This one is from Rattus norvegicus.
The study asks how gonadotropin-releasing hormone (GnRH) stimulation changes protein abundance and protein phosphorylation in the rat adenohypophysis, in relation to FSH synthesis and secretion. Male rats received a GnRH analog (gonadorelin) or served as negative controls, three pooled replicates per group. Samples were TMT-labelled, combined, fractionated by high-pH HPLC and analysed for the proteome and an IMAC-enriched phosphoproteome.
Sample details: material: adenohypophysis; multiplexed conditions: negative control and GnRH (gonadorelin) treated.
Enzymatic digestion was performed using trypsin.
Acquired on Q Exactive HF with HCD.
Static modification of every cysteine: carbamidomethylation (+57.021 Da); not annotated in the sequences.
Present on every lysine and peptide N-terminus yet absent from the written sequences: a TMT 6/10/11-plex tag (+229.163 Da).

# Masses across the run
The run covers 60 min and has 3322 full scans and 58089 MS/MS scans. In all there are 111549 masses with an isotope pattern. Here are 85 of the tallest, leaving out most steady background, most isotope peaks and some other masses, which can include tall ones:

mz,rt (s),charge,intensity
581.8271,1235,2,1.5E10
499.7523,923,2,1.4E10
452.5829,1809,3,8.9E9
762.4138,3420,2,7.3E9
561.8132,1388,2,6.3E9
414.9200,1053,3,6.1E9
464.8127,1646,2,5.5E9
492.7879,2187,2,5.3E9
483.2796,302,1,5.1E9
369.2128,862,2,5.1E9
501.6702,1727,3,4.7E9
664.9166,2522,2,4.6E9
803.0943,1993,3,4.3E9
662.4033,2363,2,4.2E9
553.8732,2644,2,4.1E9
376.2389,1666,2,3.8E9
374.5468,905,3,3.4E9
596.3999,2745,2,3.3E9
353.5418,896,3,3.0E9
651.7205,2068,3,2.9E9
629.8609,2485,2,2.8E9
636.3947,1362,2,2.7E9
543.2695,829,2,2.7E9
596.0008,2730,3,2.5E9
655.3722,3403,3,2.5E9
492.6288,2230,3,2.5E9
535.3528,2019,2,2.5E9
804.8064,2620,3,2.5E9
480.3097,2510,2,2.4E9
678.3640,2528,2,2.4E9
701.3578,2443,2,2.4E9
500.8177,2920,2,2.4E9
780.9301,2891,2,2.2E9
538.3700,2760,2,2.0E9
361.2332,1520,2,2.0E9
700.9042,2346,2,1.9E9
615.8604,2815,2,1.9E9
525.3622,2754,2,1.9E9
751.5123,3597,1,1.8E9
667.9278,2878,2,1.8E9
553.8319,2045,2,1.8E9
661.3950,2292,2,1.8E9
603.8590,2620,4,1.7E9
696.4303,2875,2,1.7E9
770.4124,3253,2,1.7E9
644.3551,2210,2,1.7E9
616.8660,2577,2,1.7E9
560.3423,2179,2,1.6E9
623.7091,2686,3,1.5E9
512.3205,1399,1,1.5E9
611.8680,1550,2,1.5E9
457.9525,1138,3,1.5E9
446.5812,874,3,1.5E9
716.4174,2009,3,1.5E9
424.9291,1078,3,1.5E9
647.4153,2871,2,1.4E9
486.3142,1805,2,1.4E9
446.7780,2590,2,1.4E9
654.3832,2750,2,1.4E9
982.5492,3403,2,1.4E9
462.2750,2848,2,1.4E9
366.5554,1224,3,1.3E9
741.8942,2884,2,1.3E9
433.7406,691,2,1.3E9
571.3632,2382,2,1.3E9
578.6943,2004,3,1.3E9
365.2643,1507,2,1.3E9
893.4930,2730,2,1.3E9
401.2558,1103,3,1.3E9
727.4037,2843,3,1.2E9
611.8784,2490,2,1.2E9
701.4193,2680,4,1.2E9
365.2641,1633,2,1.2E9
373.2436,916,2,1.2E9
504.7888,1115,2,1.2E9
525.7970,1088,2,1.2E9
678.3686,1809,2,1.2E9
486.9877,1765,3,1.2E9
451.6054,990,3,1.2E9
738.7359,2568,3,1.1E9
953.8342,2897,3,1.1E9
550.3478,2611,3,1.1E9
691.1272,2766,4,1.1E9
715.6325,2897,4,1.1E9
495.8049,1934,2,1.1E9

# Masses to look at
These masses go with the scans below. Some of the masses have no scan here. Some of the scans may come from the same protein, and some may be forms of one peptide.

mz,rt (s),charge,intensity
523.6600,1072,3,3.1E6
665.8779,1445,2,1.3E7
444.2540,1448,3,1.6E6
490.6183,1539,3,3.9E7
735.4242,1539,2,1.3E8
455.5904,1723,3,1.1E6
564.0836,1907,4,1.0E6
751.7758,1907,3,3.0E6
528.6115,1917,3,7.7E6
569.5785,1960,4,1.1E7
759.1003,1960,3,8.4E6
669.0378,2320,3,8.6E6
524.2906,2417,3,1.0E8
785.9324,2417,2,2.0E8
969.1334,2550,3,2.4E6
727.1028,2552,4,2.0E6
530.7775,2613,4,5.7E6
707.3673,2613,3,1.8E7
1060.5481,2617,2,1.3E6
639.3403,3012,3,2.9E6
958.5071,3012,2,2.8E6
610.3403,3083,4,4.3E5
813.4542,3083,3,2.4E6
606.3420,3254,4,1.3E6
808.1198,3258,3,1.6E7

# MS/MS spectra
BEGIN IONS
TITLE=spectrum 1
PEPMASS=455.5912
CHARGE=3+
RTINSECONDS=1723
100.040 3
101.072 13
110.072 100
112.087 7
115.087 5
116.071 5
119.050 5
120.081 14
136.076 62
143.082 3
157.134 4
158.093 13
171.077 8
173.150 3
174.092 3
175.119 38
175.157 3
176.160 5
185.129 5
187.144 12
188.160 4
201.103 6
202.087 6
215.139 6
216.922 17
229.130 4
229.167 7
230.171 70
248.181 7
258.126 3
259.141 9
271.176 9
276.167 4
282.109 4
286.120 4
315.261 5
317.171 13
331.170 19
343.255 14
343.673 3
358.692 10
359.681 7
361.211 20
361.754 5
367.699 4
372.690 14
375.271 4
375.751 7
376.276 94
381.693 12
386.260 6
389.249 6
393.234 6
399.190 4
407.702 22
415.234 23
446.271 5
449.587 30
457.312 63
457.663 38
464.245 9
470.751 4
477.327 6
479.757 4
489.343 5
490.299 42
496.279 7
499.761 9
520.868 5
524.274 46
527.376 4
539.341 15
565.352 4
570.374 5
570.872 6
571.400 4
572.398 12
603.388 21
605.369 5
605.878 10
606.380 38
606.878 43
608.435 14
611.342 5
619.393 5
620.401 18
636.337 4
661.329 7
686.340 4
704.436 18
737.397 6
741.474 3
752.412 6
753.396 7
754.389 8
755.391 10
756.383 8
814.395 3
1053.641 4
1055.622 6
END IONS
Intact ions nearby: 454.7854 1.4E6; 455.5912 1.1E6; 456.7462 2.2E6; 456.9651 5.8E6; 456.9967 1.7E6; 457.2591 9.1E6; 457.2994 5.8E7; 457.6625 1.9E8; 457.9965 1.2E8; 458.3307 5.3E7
Top candidate: MYHTITLTR [confident]
From: C-terminal-binding protein 1 (Ctbp1, Q9Z2F5) (or a close relative)
Peaks accounted for:
Imm-H 110.072
Imm-R-NH3 112.087
Imm-Y 136.076
y1-NH3 158.093
y1 175.119
tag ion 230.171
y2-NH3 259.141
y2 276.167
b3^2 331.170
b1 361.211
b4-H2O^2 372.690
b4^2 381.693
y3 389.249
p-H2O^3 449.587
b6-H2O^2 479.757
y4 490.299
a2 496.279
b2 524.274
y5 603.388
b3 661.329
y6 704.436

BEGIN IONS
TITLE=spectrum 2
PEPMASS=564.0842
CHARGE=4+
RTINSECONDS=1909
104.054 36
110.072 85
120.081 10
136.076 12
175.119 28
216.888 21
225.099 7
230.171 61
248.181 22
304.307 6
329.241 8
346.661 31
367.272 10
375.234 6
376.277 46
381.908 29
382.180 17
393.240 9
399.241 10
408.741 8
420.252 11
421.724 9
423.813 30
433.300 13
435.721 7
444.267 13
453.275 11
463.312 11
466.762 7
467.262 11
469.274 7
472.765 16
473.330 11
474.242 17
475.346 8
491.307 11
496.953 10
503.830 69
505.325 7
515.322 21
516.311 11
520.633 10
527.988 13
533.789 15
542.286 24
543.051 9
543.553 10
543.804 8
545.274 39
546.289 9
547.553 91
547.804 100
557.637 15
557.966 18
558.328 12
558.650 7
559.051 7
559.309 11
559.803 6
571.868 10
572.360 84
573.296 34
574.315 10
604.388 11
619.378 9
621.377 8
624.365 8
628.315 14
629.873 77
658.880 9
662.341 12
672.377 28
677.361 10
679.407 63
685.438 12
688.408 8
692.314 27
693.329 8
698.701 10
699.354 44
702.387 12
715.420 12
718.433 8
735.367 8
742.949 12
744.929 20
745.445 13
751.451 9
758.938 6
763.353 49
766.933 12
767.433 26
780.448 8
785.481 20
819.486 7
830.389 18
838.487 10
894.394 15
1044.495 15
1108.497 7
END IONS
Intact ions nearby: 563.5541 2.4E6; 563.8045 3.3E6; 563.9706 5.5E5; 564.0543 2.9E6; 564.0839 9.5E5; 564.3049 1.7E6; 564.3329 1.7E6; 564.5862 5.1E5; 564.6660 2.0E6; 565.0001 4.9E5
Top candidate: VDEVPDGAVKPPTNK [fairly confident]
From: PC4 and SFRS1-interacting protein (Psip1, Q812D1)
Peaks accounted for:
tag ion 230.171
b1 329.241
y1 376.277
y5^2 393.240
b2 444.267
y11^3 527.988
y6^2 571.868
b4 672.377
y9^2 685.438
y4 688.408
y10^2 742.949
y5 785.481

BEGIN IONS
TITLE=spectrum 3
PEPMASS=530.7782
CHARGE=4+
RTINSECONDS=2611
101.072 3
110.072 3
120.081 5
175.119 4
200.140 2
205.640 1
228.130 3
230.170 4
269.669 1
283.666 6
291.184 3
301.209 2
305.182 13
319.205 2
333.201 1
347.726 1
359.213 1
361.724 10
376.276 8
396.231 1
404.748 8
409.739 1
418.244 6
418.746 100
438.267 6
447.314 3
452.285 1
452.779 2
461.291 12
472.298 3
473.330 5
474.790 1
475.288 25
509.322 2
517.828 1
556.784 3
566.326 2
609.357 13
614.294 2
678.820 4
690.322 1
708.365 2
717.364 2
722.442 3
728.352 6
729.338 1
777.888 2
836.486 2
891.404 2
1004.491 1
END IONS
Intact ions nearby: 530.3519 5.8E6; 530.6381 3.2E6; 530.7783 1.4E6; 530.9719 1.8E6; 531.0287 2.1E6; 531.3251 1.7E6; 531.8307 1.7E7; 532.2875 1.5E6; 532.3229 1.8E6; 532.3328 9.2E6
Top candidate: AHQVVEDGYEFFAK plus a sodium ion in place of a proton (+21.982 Da), site not determined [fairly confident]
From: Serine/threonine-protein phosphatase PP1-beta catalytic subunit (Ppp1cb, P62142) (or a close relative)
Peaks accounted for:
Imm-Q 101.072
Imm-H 110.072
Imm-F 120.081
tag ion 230.170
b3^2 283.666
b1 301.209
b4^2 333.201
y1 376.276
b2 438.267
y2 447.314
y7^2 556.784
b3 566.326
y8^2 614.294
y9^2 678.820
b10^2 690.322
y10^2 728.352
y11^2 777.888

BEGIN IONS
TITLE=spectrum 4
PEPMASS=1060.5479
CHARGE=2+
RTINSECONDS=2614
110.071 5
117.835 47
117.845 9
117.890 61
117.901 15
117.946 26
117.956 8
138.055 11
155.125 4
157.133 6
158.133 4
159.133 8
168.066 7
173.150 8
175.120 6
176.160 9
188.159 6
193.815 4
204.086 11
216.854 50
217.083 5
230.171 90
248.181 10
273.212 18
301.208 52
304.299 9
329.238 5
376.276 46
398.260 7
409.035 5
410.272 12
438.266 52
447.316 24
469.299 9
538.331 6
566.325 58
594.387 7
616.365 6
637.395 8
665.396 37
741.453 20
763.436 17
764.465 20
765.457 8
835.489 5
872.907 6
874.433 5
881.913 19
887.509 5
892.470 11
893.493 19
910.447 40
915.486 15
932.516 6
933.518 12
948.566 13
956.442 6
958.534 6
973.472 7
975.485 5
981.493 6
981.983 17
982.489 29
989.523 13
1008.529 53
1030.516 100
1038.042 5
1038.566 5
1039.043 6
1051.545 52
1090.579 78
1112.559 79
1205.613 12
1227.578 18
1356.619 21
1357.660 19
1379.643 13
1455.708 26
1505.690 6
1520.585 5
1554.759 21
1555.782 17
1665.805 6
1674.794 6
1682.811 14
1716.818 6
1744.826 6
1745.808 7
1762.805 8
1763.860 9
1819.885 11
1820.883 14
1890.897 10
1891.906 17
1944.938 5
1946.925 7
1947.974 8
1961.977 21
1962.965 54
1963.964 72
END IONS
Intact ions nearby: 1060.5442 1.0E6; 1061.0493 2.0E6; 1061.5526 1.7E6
Same neutral mass as scan 3, in a different charge state and at about the same time. The peaks in common include that scan's b1, b2, b3, y1 and y2.
Top candidate: AHQVVEDGYEFFAK + a sodium ion in place of a proton (+21.982 Da) (site open) [fairly confident]
From: Serine/threonine-protein phosphatase PP1-beta catalytic subunit (Ppp1cb, P62142) (or a close relative)
Peaks accounted for:
Imm-H 110.071
tag ion 230.171
a1 273.212
b1 301.208
y1 376.276
a2 410.272
b2 438.266
y2 447.316
a3 538.331
b3 566.325
y3 594.387
a4 637.395
b4 665.396
y4 741.453
b5 764.465
b13^2 872.907
y5 892.470
b6 893.493
y13^2 910.447
b7 1008.529
p-H2O^2 1051.545
y7 1112.559
y8 1227.578
y9 1356.619
b10 1379.643
y10 1455.708
y11 1554.759
y12-NH3 1665.805
y12 1682.811
a13 1716.818
b13 1744.826
y13 1819.885
y13 isotope 1820.883

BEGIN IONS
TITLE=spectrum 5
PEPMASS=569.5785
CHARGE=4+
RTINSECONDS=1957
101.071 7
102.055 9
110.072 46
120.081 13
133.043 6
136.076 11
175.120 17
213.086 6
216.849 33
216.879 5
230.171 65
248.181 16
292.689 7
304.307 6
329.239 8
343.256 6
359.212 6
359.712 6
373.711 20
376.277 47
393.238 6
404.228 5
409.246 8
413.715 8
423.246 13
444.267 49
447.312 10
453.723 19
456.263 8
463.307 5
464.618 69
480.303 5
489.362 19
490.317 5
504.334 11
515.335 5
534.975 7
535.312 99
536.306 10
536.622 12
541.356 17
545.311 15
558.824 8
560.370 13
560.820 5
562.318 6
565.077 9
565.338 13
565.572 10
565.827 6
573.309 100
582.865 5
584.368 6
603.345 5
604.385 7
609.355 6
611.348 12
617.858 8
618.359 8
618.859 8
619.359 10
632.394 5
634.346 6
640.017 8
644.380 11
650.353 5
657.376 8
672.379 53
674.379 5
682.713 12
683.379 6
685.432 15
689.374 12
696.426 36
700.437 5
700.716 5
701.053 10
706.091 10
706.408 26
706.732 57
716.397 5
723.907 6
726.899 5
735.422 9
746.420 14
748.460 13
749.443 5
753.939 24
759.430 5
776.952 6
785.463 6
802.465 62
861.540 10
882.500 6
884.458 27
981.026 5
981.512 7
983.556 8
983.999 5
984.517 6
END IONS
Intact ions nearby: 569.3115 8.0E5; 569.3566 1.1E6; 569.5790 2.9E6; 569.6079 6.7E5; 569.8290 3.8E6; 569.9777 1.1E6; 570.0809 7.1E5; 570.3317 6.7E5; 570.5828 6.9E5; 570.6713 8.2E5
Top candidate: unassigned

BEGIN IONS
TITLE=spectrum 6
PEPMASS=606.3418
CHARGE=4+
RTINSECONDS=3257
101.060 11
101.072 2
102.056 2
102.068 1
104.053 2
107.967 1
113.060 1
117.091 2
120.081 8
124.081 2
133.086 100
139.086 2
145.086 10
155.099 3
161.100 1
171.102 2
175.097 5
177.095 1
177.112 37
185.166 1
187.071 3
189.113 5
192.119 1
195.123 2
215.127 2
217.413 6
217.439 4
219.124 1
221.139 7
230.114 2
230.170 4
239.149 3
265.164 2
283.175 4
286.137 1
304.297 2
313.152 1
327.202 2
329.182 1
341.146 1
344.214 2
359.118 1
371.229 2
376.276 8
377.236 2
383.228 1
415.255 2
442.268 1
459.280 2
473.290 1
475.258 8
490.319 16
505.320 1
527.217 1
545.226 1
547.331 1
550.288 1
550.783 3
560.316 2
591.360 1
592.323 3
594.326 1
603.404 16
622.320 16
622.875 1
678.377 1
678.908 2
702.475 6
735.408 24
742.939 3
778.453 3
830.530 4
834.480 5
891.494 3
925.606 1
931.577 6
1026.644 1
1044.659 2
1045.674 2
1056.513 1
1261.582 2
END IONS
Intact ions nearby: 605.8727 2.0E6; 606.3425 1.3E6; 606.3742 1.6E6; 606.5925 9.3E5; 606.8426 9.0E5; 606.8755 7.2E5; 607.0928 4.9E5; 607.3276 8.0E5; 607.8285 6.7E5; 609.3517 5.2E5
Top candidate: NMFLVGEGDSVITQVLNK [confident]
From: PC4 and SFRS1-interacting protein (Psip1, Q812D1)
Peaks accounted for:
Imm-Q 101.072
Imm-E 102.056
Imm-M 104.053
Imm-F 120.081
tag ion 230.170
VLN internal 327.202
TQV internal 329.182
b1 344.214
GEGD internal 359.118
y1 376.276
VITQ internal 442.268
y2-NH3 473.290
b2 475.258
y2 490.319
a3 594.326
y3 603.404
b3 622.320
y4 702.475
b4 735.408
y5 830.530
b5 834.480
b6 891.494
y6 931.577
y7-H2O 1026.644
y7 1044.659

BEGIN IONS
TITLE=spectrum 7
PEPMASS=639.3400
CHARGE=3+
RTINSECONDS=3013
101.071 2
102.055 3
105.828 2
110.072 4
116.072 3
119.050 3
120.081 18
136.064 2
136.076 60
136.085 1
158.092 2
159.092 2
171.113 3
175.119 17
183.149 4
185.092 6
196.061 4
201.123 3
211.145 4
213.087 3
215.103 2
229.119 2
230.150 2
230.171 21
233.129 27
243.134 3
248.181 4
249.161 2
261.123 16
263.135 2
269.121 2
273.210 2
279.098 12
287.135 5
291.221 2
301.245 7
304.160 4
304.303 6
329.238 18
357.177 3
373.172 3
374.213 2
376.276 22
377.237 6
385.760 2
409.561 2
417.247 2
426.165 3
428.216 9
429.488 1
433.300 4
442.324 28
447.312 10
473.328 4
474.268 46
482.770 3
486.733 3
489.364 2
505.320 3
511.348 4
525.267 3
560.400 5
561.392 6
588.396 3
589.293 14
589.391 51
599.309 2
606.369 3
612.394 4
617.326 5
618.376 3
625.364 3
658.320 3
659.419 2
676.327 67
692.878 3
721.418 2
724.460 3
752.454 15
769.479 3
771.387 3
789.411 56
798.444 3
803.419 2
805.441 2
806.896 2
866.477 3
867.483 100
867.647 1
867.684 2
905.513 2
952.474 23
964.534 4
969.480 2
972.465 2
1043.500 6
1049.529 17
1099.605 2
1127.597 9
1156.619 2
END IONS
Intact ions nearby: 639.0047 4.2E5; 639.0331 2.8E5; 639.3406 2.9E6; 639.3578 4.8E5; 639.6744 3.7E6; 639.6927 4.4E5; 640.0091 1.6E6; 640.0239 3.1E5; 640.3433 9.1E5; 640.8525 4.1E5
Top candidate: VLFYDPYLSDGIER [confident]
From: C-terminal-binding protein 1 (Ctbp1, Q9Z2F5)
Peaks accounted for:
Imm-E 102.055
Imm-F 120.081
Imm-Y 136.076
y1-NH3 158.092
GI internal 171.113
y1 175.119
DP-CO internal 185.092
LS internal 201.123
DP internal 213.087
tag ion 230.171
PY-CO internal 233.129
IE internal 243.134
PY internal 261.123
YD internal 279.098
y2-NH3 287.135
a1 301.245
y2 304.160
b1 329.238
LSDG internal 373.172
y3 417.247
FYD internal 426.165
b2 442.324
y4 474.268
y9^2 525.267
a3 561.392
y5 589.293
b3 589.391
y6-H2O 658.320
y6 676.327
a4 724.460
b4 752.454
y7 789.411
b5 867.483
y8 952.474
b6 964.534
y9 1049.529
a7 1099.605
b7 1127.597

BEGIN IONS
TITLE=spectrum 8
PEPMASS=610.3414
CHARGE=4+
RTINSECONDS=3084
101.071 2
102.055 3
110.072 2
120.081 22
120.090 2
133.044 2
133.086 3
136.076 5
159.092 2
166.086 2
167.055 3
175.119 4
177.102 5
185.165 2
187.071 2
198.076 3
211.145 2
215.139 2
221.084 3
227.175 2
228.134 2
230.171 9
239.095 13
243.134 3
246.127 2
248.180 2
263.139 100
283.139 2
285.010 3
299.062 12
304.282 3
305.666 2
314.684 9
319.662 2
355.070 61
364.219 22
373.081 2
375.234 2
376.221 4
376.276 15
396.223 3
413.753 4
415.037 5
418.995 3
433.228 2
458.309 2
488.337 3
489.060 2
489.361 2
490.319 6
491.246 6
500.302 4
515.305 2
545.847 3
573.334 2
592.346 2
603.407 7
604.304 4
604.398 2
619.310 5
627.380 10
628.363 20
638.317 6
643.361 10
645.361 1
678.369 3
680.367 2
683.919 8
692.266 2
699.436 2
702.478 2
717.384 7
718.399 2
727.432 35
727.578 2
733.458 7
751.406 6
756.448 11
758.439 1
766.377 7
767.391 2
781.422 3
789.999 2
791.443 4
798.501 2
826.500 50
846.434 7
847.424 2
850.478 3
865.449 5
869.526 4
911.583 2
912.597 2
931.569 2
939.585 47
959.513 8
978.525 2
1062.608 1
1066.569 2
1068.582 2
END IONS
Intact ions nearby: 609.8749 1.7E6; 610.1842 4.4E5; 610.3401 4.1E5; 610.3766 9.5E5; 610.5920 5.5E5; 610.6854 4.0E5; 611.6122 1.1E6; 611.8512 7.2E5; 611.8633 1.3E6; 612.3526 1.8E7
Compared with scan 6, the neutral mass is about 16.00 Da heavier. The peaks in common include scan 6's y1, y2, y3, y4 and y6. Moved by the same mass: that scan's b2 to 491.246, b3 to 638.317, b4 to 751.406, b5 to 850.478.
Top candidate: NM[Oxidation]FLVGEGDSVITQVLNK [fairly confident]
From: PC4 and SFRS1-interacting protein (Psip1, Q812D1)
Peaks accounted for:
Imm-Q 101.071
Imm-E 102.055
Imm-F 120.081
tag ion 230.171
y1 376.276
y2 490.319
b2 491.246
y3 603.407
b3 638.317
y4 702.478
b4 751.406
b5 850.478
y6 931.569

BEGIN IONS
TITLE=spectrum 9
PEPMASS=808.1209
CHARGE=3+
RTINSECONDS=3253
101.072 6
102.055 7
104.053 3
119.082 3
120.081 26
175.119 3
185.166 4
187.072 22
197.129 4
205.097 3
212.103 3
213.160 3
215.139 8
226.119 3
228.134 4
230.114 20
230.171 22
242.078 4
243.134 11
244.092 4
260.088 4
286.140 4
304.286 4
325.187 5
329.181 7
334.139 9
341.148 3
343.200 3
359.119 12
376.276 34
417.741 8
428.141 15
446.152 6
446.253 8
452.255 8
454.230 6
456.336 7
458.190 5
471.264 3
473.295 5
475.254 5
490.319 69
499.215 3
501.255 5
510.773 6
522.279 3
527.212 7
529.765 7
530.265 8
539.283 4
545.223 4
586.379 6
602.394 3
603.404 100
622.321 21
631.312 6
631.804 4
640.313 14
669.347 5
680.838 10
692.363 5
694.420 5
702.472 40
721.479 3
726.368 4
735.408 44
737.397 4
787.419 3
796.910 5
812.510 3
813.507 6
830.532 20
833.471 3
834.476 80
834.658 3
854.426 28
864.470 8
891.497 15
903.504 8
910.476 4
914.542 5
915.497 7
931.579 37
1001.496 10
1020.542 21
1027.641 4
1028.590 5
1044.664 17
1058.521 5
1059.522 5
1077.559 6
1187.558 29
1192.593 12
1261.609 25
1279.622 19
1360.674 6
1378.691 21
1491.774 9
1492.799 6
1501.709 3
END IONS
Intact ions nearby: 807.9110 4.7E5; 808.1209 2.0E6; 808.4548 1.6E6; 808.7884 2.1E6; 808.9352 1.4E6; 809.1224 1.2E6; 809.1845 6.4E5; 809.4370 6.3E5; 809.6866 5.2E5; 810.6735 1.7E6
The same neutral mass as scan 6, at another charge and at about the same time. The peaks in common include scan 6's b6, y1, y2, y3, y4, y5, y6 and y7.
Top candidate: NMFLVGEGDSVITQVLNK [confident]
From: PC4 and SFRS1-interacting protein (Psip1, Q812D1)
Peaks accounted for:
Imm-Q 101.072
Imm-E 102.055
Imm-M 104.053
Imm-F 120.081
LV-CO internal 185.166
GE internal 187.072
IT-H2O internal 197.129
TQ-H2O internal 212.103
LV internal 213.160
IT internal 215.139
QV internal 228.134
TQ internal 230.114
tag ion 230.171
GDS-H2O internal 242.078
GEG internal 244.092
GDS internal 260.088
VGE internal 286.140
ITQ-H2O internal 325.187
TQV internal 329.181
ITQ internal 343.200
GEGD internal 359.119
y1 376.276
y2-NH3 473.295
b2 475.254
y2 490.319
y3-NH3 586.379
y3 603.404
b3 622.321
y4 702.472
b4 735.408
y5-NH3 813.507
y5 830.532
b5 834.476
b6 891.497
y6 931.579
b7 1020.542
y7-NH3 1027.641
y7 1044.664
b8 1077.559
b9 1192.593
b10-H2O 1261.609
b10 1279.622
b11-H2O 1360.674
b11 1378.691
b12 1491.774

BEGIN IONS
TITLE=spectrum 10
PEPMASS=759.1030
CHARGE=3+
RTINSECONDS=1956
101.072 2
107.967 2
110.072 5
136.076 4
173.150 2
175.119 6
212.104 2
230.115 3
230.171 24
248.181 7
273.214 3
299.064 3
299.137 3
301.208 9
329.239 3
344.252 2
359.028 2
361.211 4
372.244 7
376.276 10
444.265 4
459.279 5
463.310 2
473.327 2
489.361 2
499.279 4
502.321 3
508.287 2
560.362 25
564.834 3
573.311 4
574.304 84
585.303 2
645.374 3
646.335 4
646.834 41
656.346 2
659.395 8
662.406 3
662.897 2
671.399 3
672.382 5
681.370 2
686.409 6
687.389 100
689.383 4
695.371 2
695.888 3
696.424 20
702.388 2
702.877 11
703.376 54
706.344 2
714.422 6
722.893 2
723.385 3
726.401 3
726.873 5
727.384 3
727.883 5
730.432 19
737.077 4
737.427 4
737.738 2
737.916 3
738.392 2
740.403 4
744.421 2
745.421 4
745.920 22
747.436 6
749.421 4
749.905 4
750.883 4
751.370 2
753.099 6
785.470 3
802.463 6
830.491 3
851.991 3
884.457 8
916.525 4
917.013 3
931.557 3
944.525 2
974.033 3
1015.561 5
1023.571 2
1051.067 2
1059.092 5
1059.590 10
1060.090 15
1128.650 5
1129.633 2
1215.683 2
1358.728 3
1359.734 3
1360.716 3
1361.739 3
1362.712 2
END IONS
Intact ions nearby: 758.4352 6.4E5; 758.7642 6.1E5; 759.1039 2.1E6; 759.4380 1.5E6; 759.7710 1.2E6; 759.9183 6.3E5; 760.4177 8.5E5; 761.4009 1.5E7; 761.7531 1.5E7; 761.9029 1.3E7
Top candidate: not identified

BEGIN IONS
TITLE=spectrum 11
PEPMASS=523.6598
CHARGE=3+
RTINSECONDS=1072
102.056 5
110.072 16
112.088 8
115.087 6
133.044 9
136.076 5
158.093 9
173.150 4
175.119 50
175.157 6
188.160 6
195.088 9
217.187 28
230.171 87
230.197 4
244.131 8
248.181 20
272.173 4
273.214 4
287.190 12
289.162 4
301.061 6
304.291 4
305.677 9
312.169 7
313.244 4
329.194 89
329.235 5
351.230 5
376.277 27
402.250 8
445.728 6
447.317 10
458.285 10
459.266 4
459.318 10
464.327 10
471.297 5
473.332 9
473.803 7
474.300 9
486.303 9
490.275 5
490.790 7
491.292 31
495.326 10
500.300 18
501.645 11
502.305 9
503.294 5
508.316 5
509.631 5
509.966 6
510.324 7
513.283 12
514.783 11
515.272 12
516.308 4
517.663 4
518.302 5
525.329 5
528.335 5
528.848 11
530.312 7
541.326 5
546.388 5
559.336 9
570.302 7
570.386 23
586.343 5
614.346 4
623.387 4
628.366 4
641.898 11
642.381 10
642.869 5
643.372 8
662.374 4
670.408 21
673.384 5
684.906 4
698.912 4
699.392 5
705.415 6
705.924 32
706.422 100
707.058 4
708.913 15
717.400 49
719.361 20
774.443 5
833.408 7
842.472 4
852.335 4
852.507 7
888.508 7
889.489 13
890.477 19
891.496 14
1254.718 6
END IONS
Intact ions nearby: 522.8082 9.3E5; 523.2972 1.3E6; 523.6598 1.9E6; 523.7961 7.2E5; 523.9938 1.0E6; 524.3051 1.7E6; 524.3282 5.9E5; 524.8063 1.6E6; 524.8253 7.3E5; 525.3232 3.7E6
Top candidate: GPEEKPPK [fairly confident]
From: PC4 and SFRS1-interacting protein (Psip1, Q812D1)
Peaks accounted for:
Imm-E 102.056
tag ion 230.171
b1 287.190
y1 376.277
y4^2 464.327
y2 473.332
b5-H2O^2 491.292
b5^2 500.300
b3 513.283
p-H2O^3 517.663
y5^2 528.848
y3 570.386
y7^2 641.898

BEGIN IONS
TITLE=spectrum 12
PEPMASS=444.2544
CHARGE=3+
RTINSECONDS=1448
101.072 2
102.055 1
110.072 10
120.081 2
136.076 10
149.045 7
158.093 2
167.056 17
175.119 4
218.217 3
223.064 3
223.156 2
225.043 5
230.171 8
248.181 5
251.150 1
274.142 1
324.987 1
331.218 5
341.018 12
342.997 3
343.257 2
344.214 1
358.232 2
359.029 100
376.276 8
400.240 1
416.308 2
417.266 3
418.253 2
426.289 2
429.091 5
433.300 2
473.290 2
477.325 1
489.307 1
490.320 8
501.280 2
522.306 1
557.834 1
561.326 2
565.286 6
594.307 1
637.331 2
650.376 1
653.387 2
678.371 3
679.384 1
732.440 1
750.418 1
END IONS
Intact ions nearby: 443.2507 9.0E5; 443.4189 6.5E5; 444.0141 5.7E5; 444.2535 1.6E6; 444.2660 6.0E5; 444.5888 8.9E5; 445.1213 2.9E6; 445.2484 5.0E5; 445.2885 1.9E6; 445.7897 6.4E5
Top candidate: STM[Oxidation]LYNK [confident]
From: PC4 and SFRS1-interacting protein (Psip1, Q812D1)
Peaks accounted for:
Imm-Y 136.076
tag ion 230.171
y1 376.276
b2-H2O 400.240
b2 418.253
y2-NH3 473.290
y2 490.320
b3 565.286
a4 650.376
y3 653.387
b4 678.371

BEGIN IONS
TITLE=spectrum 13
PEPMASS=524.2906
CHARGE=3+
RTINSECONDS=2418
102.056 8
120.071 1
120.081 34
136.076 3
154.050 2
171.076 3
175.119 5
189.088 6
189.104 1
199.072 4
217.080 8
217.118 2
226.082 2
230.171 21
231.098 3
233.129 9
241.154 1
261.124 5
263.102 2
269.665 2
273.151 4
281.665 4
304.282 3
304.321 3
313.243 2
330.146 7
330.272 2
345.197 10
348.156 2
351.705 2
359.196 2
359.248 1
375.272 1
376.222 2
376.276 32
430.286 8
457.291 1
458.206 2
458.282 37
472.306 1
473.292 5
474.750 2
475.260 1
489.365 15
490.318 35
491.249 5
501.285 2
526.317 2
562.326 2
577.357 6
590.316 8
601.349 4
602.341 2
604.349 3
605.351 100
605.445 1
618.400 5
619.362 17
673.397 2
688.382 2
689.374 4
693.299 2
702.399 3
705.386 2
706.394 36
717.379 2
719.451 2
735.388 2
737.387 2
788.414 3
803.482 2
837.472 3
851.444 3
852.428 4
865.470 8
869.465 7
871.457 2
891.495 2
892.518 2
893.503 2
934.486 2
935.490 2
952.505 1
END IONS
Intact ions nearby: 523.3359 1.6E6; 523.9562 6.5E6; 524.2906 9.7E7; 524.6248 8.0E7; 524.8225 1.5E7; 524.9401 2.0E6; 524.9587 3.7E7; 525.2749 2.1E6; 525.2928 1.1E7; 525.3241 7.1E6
Top candidate: DIFPYSENK [confident]
From: PC4 and SFRS1-interacting protein (Psip1, Q812D1)
Peaks accounted for:
Imm-E 102.056
Imm-F 120.081
Imm-Y 136.076
SE-CO internal 189.088
SE-H2O internal 199.072
SE internal 217.080
tag ion 230.171
PY-CO internal 233.129
PY internal 261.124
PYS-H2O internal 330.146
b1 345.197
PYS internal 348.156
y1-NH3 359.248
y1 376.276
a2 430.286
b2 458.282
y2-H2O 472.306
y2-NH3 473.292
y6-H2O^2 474.750
y2 490.318
a3 577.357
y3-H2O 601.349
y3-NH3 602.341
b3 605.351
y3 619.362
y4-H2O 688.382
y4-NH3 689.374
b4 702.399
y4 706.394
a5 837.472
y5-H2O 851.444
y5-NH3 852.428
b5 865.470
y5 869.465
b6-H2O 934.486
b6-H2O isotope 935.490
b6 952.505

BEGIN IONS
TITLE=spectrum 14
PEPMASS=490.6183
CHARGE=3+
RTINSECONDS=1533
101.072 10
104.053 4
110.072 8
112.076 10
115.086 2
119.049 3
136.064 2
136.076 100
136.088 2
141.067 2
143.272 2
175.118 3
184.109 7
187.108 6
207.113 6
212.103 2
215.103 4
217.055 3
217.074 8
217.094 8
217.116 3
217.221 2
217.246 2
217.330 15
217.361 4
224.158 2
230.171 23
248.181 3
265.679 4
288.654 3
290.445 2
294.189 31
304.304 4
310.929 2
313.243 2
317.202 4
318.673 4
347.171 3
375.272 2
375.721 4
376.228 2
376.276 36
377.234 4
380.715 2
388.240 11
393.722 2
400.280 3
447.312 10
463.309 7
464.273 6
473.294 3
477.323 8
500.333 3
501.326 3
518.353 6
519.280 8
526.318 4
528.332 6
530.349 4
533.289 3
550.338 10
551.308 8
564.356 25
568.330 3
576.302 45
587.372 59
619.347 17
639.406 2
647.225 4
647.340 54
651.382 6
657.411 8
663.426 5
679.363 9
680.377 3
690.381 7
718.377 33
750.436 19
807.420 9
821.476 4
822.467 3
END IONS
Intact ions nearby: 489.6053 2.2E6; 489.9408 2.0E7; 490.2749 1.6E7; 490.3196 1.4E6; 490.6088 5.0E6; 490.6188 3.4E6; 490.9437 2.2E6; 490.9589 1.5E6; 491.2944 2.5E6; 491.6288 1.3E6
Top candidate: FSSQQVSTK [fairly confident]
From: PC4 and SFRS1-interacting protein (Psip1, Q812D1)
Peaks accounted for:
Imm-Q 101.072
tag ion 230.171
y1 376.276
b2 464.273
y2 477.323
b3-H2O 533.289
b3 551.308
y3 564.356
y4 663.426
b4 679.363
b5 807.420

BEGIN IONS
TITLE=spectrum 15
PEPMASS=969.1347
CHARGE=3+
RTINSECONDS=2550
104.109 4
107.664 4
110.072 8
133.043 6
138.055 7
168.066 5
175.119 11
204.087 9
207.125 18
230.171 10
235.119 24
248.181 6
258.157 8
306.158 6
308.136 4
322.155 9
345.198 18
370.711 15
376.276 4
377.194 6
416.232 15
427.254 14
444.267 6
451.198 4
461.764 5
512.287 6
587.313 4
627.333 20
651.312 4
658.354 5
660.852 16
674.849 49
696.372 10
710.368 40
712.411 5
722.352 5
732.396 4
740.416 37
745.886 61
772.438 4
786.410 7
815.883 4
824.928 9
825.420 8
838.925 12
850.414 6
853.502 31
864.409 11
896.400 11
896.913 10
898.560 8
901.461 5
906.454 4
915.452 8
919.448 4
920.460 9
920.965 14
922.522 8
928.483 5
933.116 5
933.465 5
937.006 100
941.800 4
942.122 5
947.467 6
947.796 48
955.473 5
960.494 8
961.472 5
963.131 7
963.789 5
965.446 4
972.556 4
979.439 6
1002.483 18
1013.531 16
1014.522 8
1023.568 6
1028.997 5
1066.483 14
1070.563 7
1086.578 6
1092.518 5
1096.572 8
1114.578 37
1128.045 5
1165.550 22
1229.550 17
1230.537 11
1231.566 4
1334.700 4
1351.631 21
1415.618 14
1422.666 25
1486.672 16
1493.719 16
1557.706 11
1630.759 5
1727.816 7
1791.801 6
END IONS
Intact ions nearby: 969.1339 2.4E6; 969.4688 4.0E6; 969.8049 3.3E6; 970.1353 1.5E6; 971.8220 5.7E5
Top candidate: DAPNLICTPHAAWYSEQASIEM[Oxidation]R [confident]
From: C-terminal-binding protein 1 (Ctbp1, Q9Z2F5)
Peaks accounted for:
Imm-H 110.072
Imm-C(cam) 133.043
y1 175.119
PH-CO internal 207.125
tag ion 230.171
PH internal 235.119
y2-CH4SO 258.157
PHA internal 306.158
y2 322.155
b1 345.198
PHAA internal 377.194
b2 416.232
y3 451.198
y5-CH4SO 587.313
b4 627.333
y5 651.312
y6-CH4SO 658.354
b10^2 674.849
b11^2 710.368
y6 722.352
b5 740.416
b12^2 745.886
y7-CH4SO 786.410
b13^2 838.925
y7 850.414
b6 853.502
y8-CH4SO 915.452
b14^2 920.460
b14^2 isotope 920.965
p-CH4SO^3 947.796
p-H2O^3 963.131
y9-CH4SO 1002.483
b7 1013.531
y9 1066.483
a8 1086.578
b17^2 1092.518
b8-H2O 1096.572
b8 1114.578
b18^2 1128.045
y10-CH4SO 1165.550
y10 1229.550
y11-CH4SO 1351.631
y11 1415.618
y12-CH4SO 1422.666
y12 1486.672
y13 1557.706
y14-CH4SO 1630.759
y15-CH4SO 1727.816
y15 1791.801

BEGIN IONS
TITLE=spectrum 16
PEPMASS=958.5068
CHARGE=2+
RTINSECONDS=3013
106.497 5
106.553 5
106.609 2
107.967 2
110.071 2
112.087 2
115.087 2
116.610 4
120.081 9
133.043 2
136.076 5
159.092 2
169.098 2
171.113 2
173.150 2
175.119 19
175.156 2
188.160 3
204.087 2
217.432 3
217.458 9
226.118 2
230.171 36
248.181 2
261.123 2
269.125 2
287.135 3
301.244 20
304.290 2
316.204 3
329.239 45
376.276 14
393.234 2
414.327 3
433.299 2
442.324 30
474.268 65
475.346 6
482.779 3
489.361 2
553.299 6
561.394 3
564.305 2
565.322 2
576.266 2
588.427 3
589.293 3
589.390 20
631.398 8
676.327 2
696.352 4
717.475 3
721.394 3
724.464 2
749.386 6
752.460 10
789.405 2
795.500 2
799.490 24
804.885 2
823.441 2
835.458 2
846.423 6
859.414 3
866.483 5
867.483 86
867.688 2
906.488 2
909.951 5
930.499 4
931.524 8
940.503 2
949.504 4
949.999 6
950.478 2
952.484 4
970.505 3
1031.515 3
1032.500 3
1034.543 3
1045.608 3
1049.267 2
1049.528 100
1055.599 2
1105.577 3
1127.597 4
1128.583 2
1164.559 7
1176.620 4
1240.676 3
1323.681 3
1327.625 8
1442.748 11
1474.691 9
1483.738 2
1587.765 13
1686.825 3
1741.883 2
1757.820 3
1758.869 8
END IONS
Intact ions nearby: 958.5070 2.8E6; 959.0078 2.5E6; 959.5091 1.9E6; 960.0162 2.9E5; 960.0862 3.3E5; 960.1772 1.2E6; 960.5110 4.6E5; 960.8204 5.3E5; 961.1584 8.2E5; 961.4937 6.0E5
The same neutral mass as scan 7, at another charge and at about the same time. Shared peaks include that scan's b7, y1, y4, y5, y6, y7, y8 and y9.
Top candidate: VLFYDPYLSDGIER [confident]
From: C-terminal-binding protein 1 (Ctbp1, Q9Z2F5)
Peaks accounted for:
Imm-R-NH3 112.087
Imm-F 120.081
Imm-Y 136.076
GI internal 171.113
y1 175.119
tag ion 230.171
PY internal 261.123
y2-NH3 287.135
a1 301.244
b1 329.239
a2 414.327
b2 442.324
y4 474.268
a3 561.394
PYLSD internal 576.266
y5 589.293
b3 589.390
y6 676.327
a4 724.464
b4 752.460
y7 789.405
b5 867.483
p-H2O^2 949.504
p-NH3^2 949.999
y8 952.484
y9-H2O 1031.515
y9-NH3 1032.500
y9 1049.528
b7 1127.597
y10 1164.559
b8 1240.676
y11 1327.625
b10 1442.748
y12 1474.691
y13 1587.765
b13 1741.883

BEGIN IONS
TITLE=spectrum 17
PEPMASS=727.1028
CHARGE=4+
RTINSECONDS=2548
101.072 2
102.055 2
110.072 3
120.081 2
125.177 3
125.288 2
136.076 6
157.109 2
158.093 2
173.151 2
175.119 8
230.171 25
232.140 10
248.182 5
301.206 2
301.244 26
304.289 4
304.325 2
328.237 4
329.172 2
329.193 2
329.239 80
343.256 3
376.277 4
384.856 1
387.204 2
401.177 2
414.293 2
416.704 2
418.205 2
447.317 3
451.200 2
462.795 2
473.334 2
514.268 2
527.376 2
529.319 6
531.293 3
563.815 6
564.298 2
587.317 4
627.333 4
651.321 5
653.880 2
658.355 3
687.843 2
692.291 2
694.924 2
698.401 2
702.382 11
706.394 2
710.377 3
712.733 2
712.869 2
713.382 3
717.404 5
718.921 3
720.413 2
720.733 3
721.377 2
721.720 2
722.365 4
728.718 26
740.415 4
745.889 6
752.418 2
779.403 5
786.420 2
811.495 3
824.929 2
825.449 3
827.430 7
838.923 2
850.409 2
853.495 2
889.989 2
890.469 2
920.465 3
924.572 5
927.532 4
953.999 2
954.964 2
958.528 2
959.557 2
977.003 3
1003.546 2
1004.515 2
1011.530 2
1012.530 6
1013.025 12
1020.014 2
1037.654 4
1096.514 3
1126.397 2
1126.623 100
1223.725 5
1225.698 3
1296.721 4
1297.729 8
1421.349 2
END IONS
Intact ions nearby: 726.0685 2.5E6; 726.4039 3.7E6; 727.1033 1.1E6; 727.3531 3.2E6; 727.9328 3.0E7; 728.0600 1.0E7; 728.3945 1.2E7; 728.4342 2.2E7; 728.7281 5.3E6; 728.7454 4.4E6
The same neutral mass as scan 15, in a different charge state and at about the same time. Shared peaks include that scan's b12^2, b13^2, b14^2, y1, y3, y5, y6 and y7.
Top candidate: DAPNLICTPHAAWYSEQASIEM[Oxidation]R [fairly confident]
From: C-terminal-binding protein 1 (Ctbp1, Q9Z2F5)
Peaks accounted for:
Imm-Q 101.072
Imm-E 102.055
Imm-H 110.072
Imm-Y 136.076
y1-H2O 157.109
y1-NH3 158.093
y1 175.119
tag ion 230.171
y7-H2O^2 416.704
y3 451.200
y5-CH4SO 587.317
b4 627.333
y5 651.321
y6-CH4SO 658.355
b11^2 710.377
y6 722.365
b5 740.415
b12^2 745.889
y7-CH4SO 786.420
b13^2 838.923
y7 850.409
b6 853.495
b14^2 920.465
b15-H2O^2 954.964

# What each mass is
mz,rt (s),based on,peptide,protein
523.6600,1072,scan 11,GPEEKPPK,Psip1
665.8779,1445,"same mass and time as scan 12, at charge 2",STM[Oxidation]LYNK,Psip1
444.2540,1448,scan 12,STM[Oxidation]LYNK,Psip1
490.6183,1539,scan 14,FSSQQVSTK,Psip1
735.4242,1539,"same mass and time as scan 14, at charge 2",FSSQQVSTK,Psip1
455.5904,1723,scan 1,MYHTITLTR,Ctbp1 (or a close relative)
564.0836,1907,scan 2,VDEVPDGAVKPPTNK,Psip1
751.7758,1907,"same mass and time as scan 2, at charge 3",VDEVPDGAVKPPTNK,Psip1
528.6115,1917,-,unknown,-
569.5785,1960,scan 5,unknown,-
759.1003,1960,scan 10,unknown,-
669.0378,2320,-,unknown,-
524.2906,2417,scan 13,DIFPYSENK,Psip1
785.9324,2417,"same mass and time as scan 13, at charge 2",DIFPYSENK,Psip1
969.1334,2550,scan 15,DAPNLICTPHAAWYSEQASIEM[Oxidation]R,Ctbp1
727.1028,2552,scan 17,DAPNLICTPHAAWYSEQASIEM[Oxidation]R,Ctbp1
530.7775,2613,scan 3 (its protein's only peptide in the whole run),"AHQVVEDGYEFFAK, carrying a sodium ion in place of a proton (+21.982 Da) at an undetermined site",Ppp1cb (or a close relative) (rests on one peptide)
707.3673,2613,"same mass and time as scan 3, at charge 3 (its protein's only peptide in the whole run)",AHQVVEDGYEFFAK with a sodium ion in place of a proton (+21.982 Da); the site is not settled,Ppp1cb (or a close relative) (rests on one peptide)
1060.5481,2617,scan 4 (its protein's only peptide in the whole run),"AHQVVEDGYEFFAK plus a sodium ion in place of a proton (+21.982 Da), site not determined",Ppp1cb (or a close relative) (rests on one peptide)
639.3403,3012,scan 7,VLFYDPYLSDGIER,Ctbp1
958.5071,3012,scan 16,VLFYDPYLSDGIER,Ctbp1
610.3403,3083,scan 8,NM[Oxidation]FLVGEGDSVITQVLNK,Psip1
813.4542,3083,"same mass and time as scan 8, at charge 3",NM[Oxidation]FLVGEGDSVITQVLNK,Psip1
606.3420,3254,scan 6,NMFLVGEGDSVITQVLNK,Psip1
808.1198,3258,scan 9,NMFLVGEGDSVITQVLNK,Psip1

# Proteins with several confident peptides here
- Scans 1, 7, 15, 16 and 17: 3 peptides of C-terminal-binding protein 1 (Ctbp1, Q9Z2F5). These scans cover residues 64-72, 189-202 and 295-317 of its 430 residues. 1 of the peptides could also come from a close relative.
- Scans 2, 6, 8, 9, 11, 12, 13 and 14: 6 peptides of PC4 and SFRS1-interacting protein (Psip1, Q812D1). These scans cover residues 25-39, 57-65, 92-100, 220-227, 414-420 and 423-440 of its 528 residues.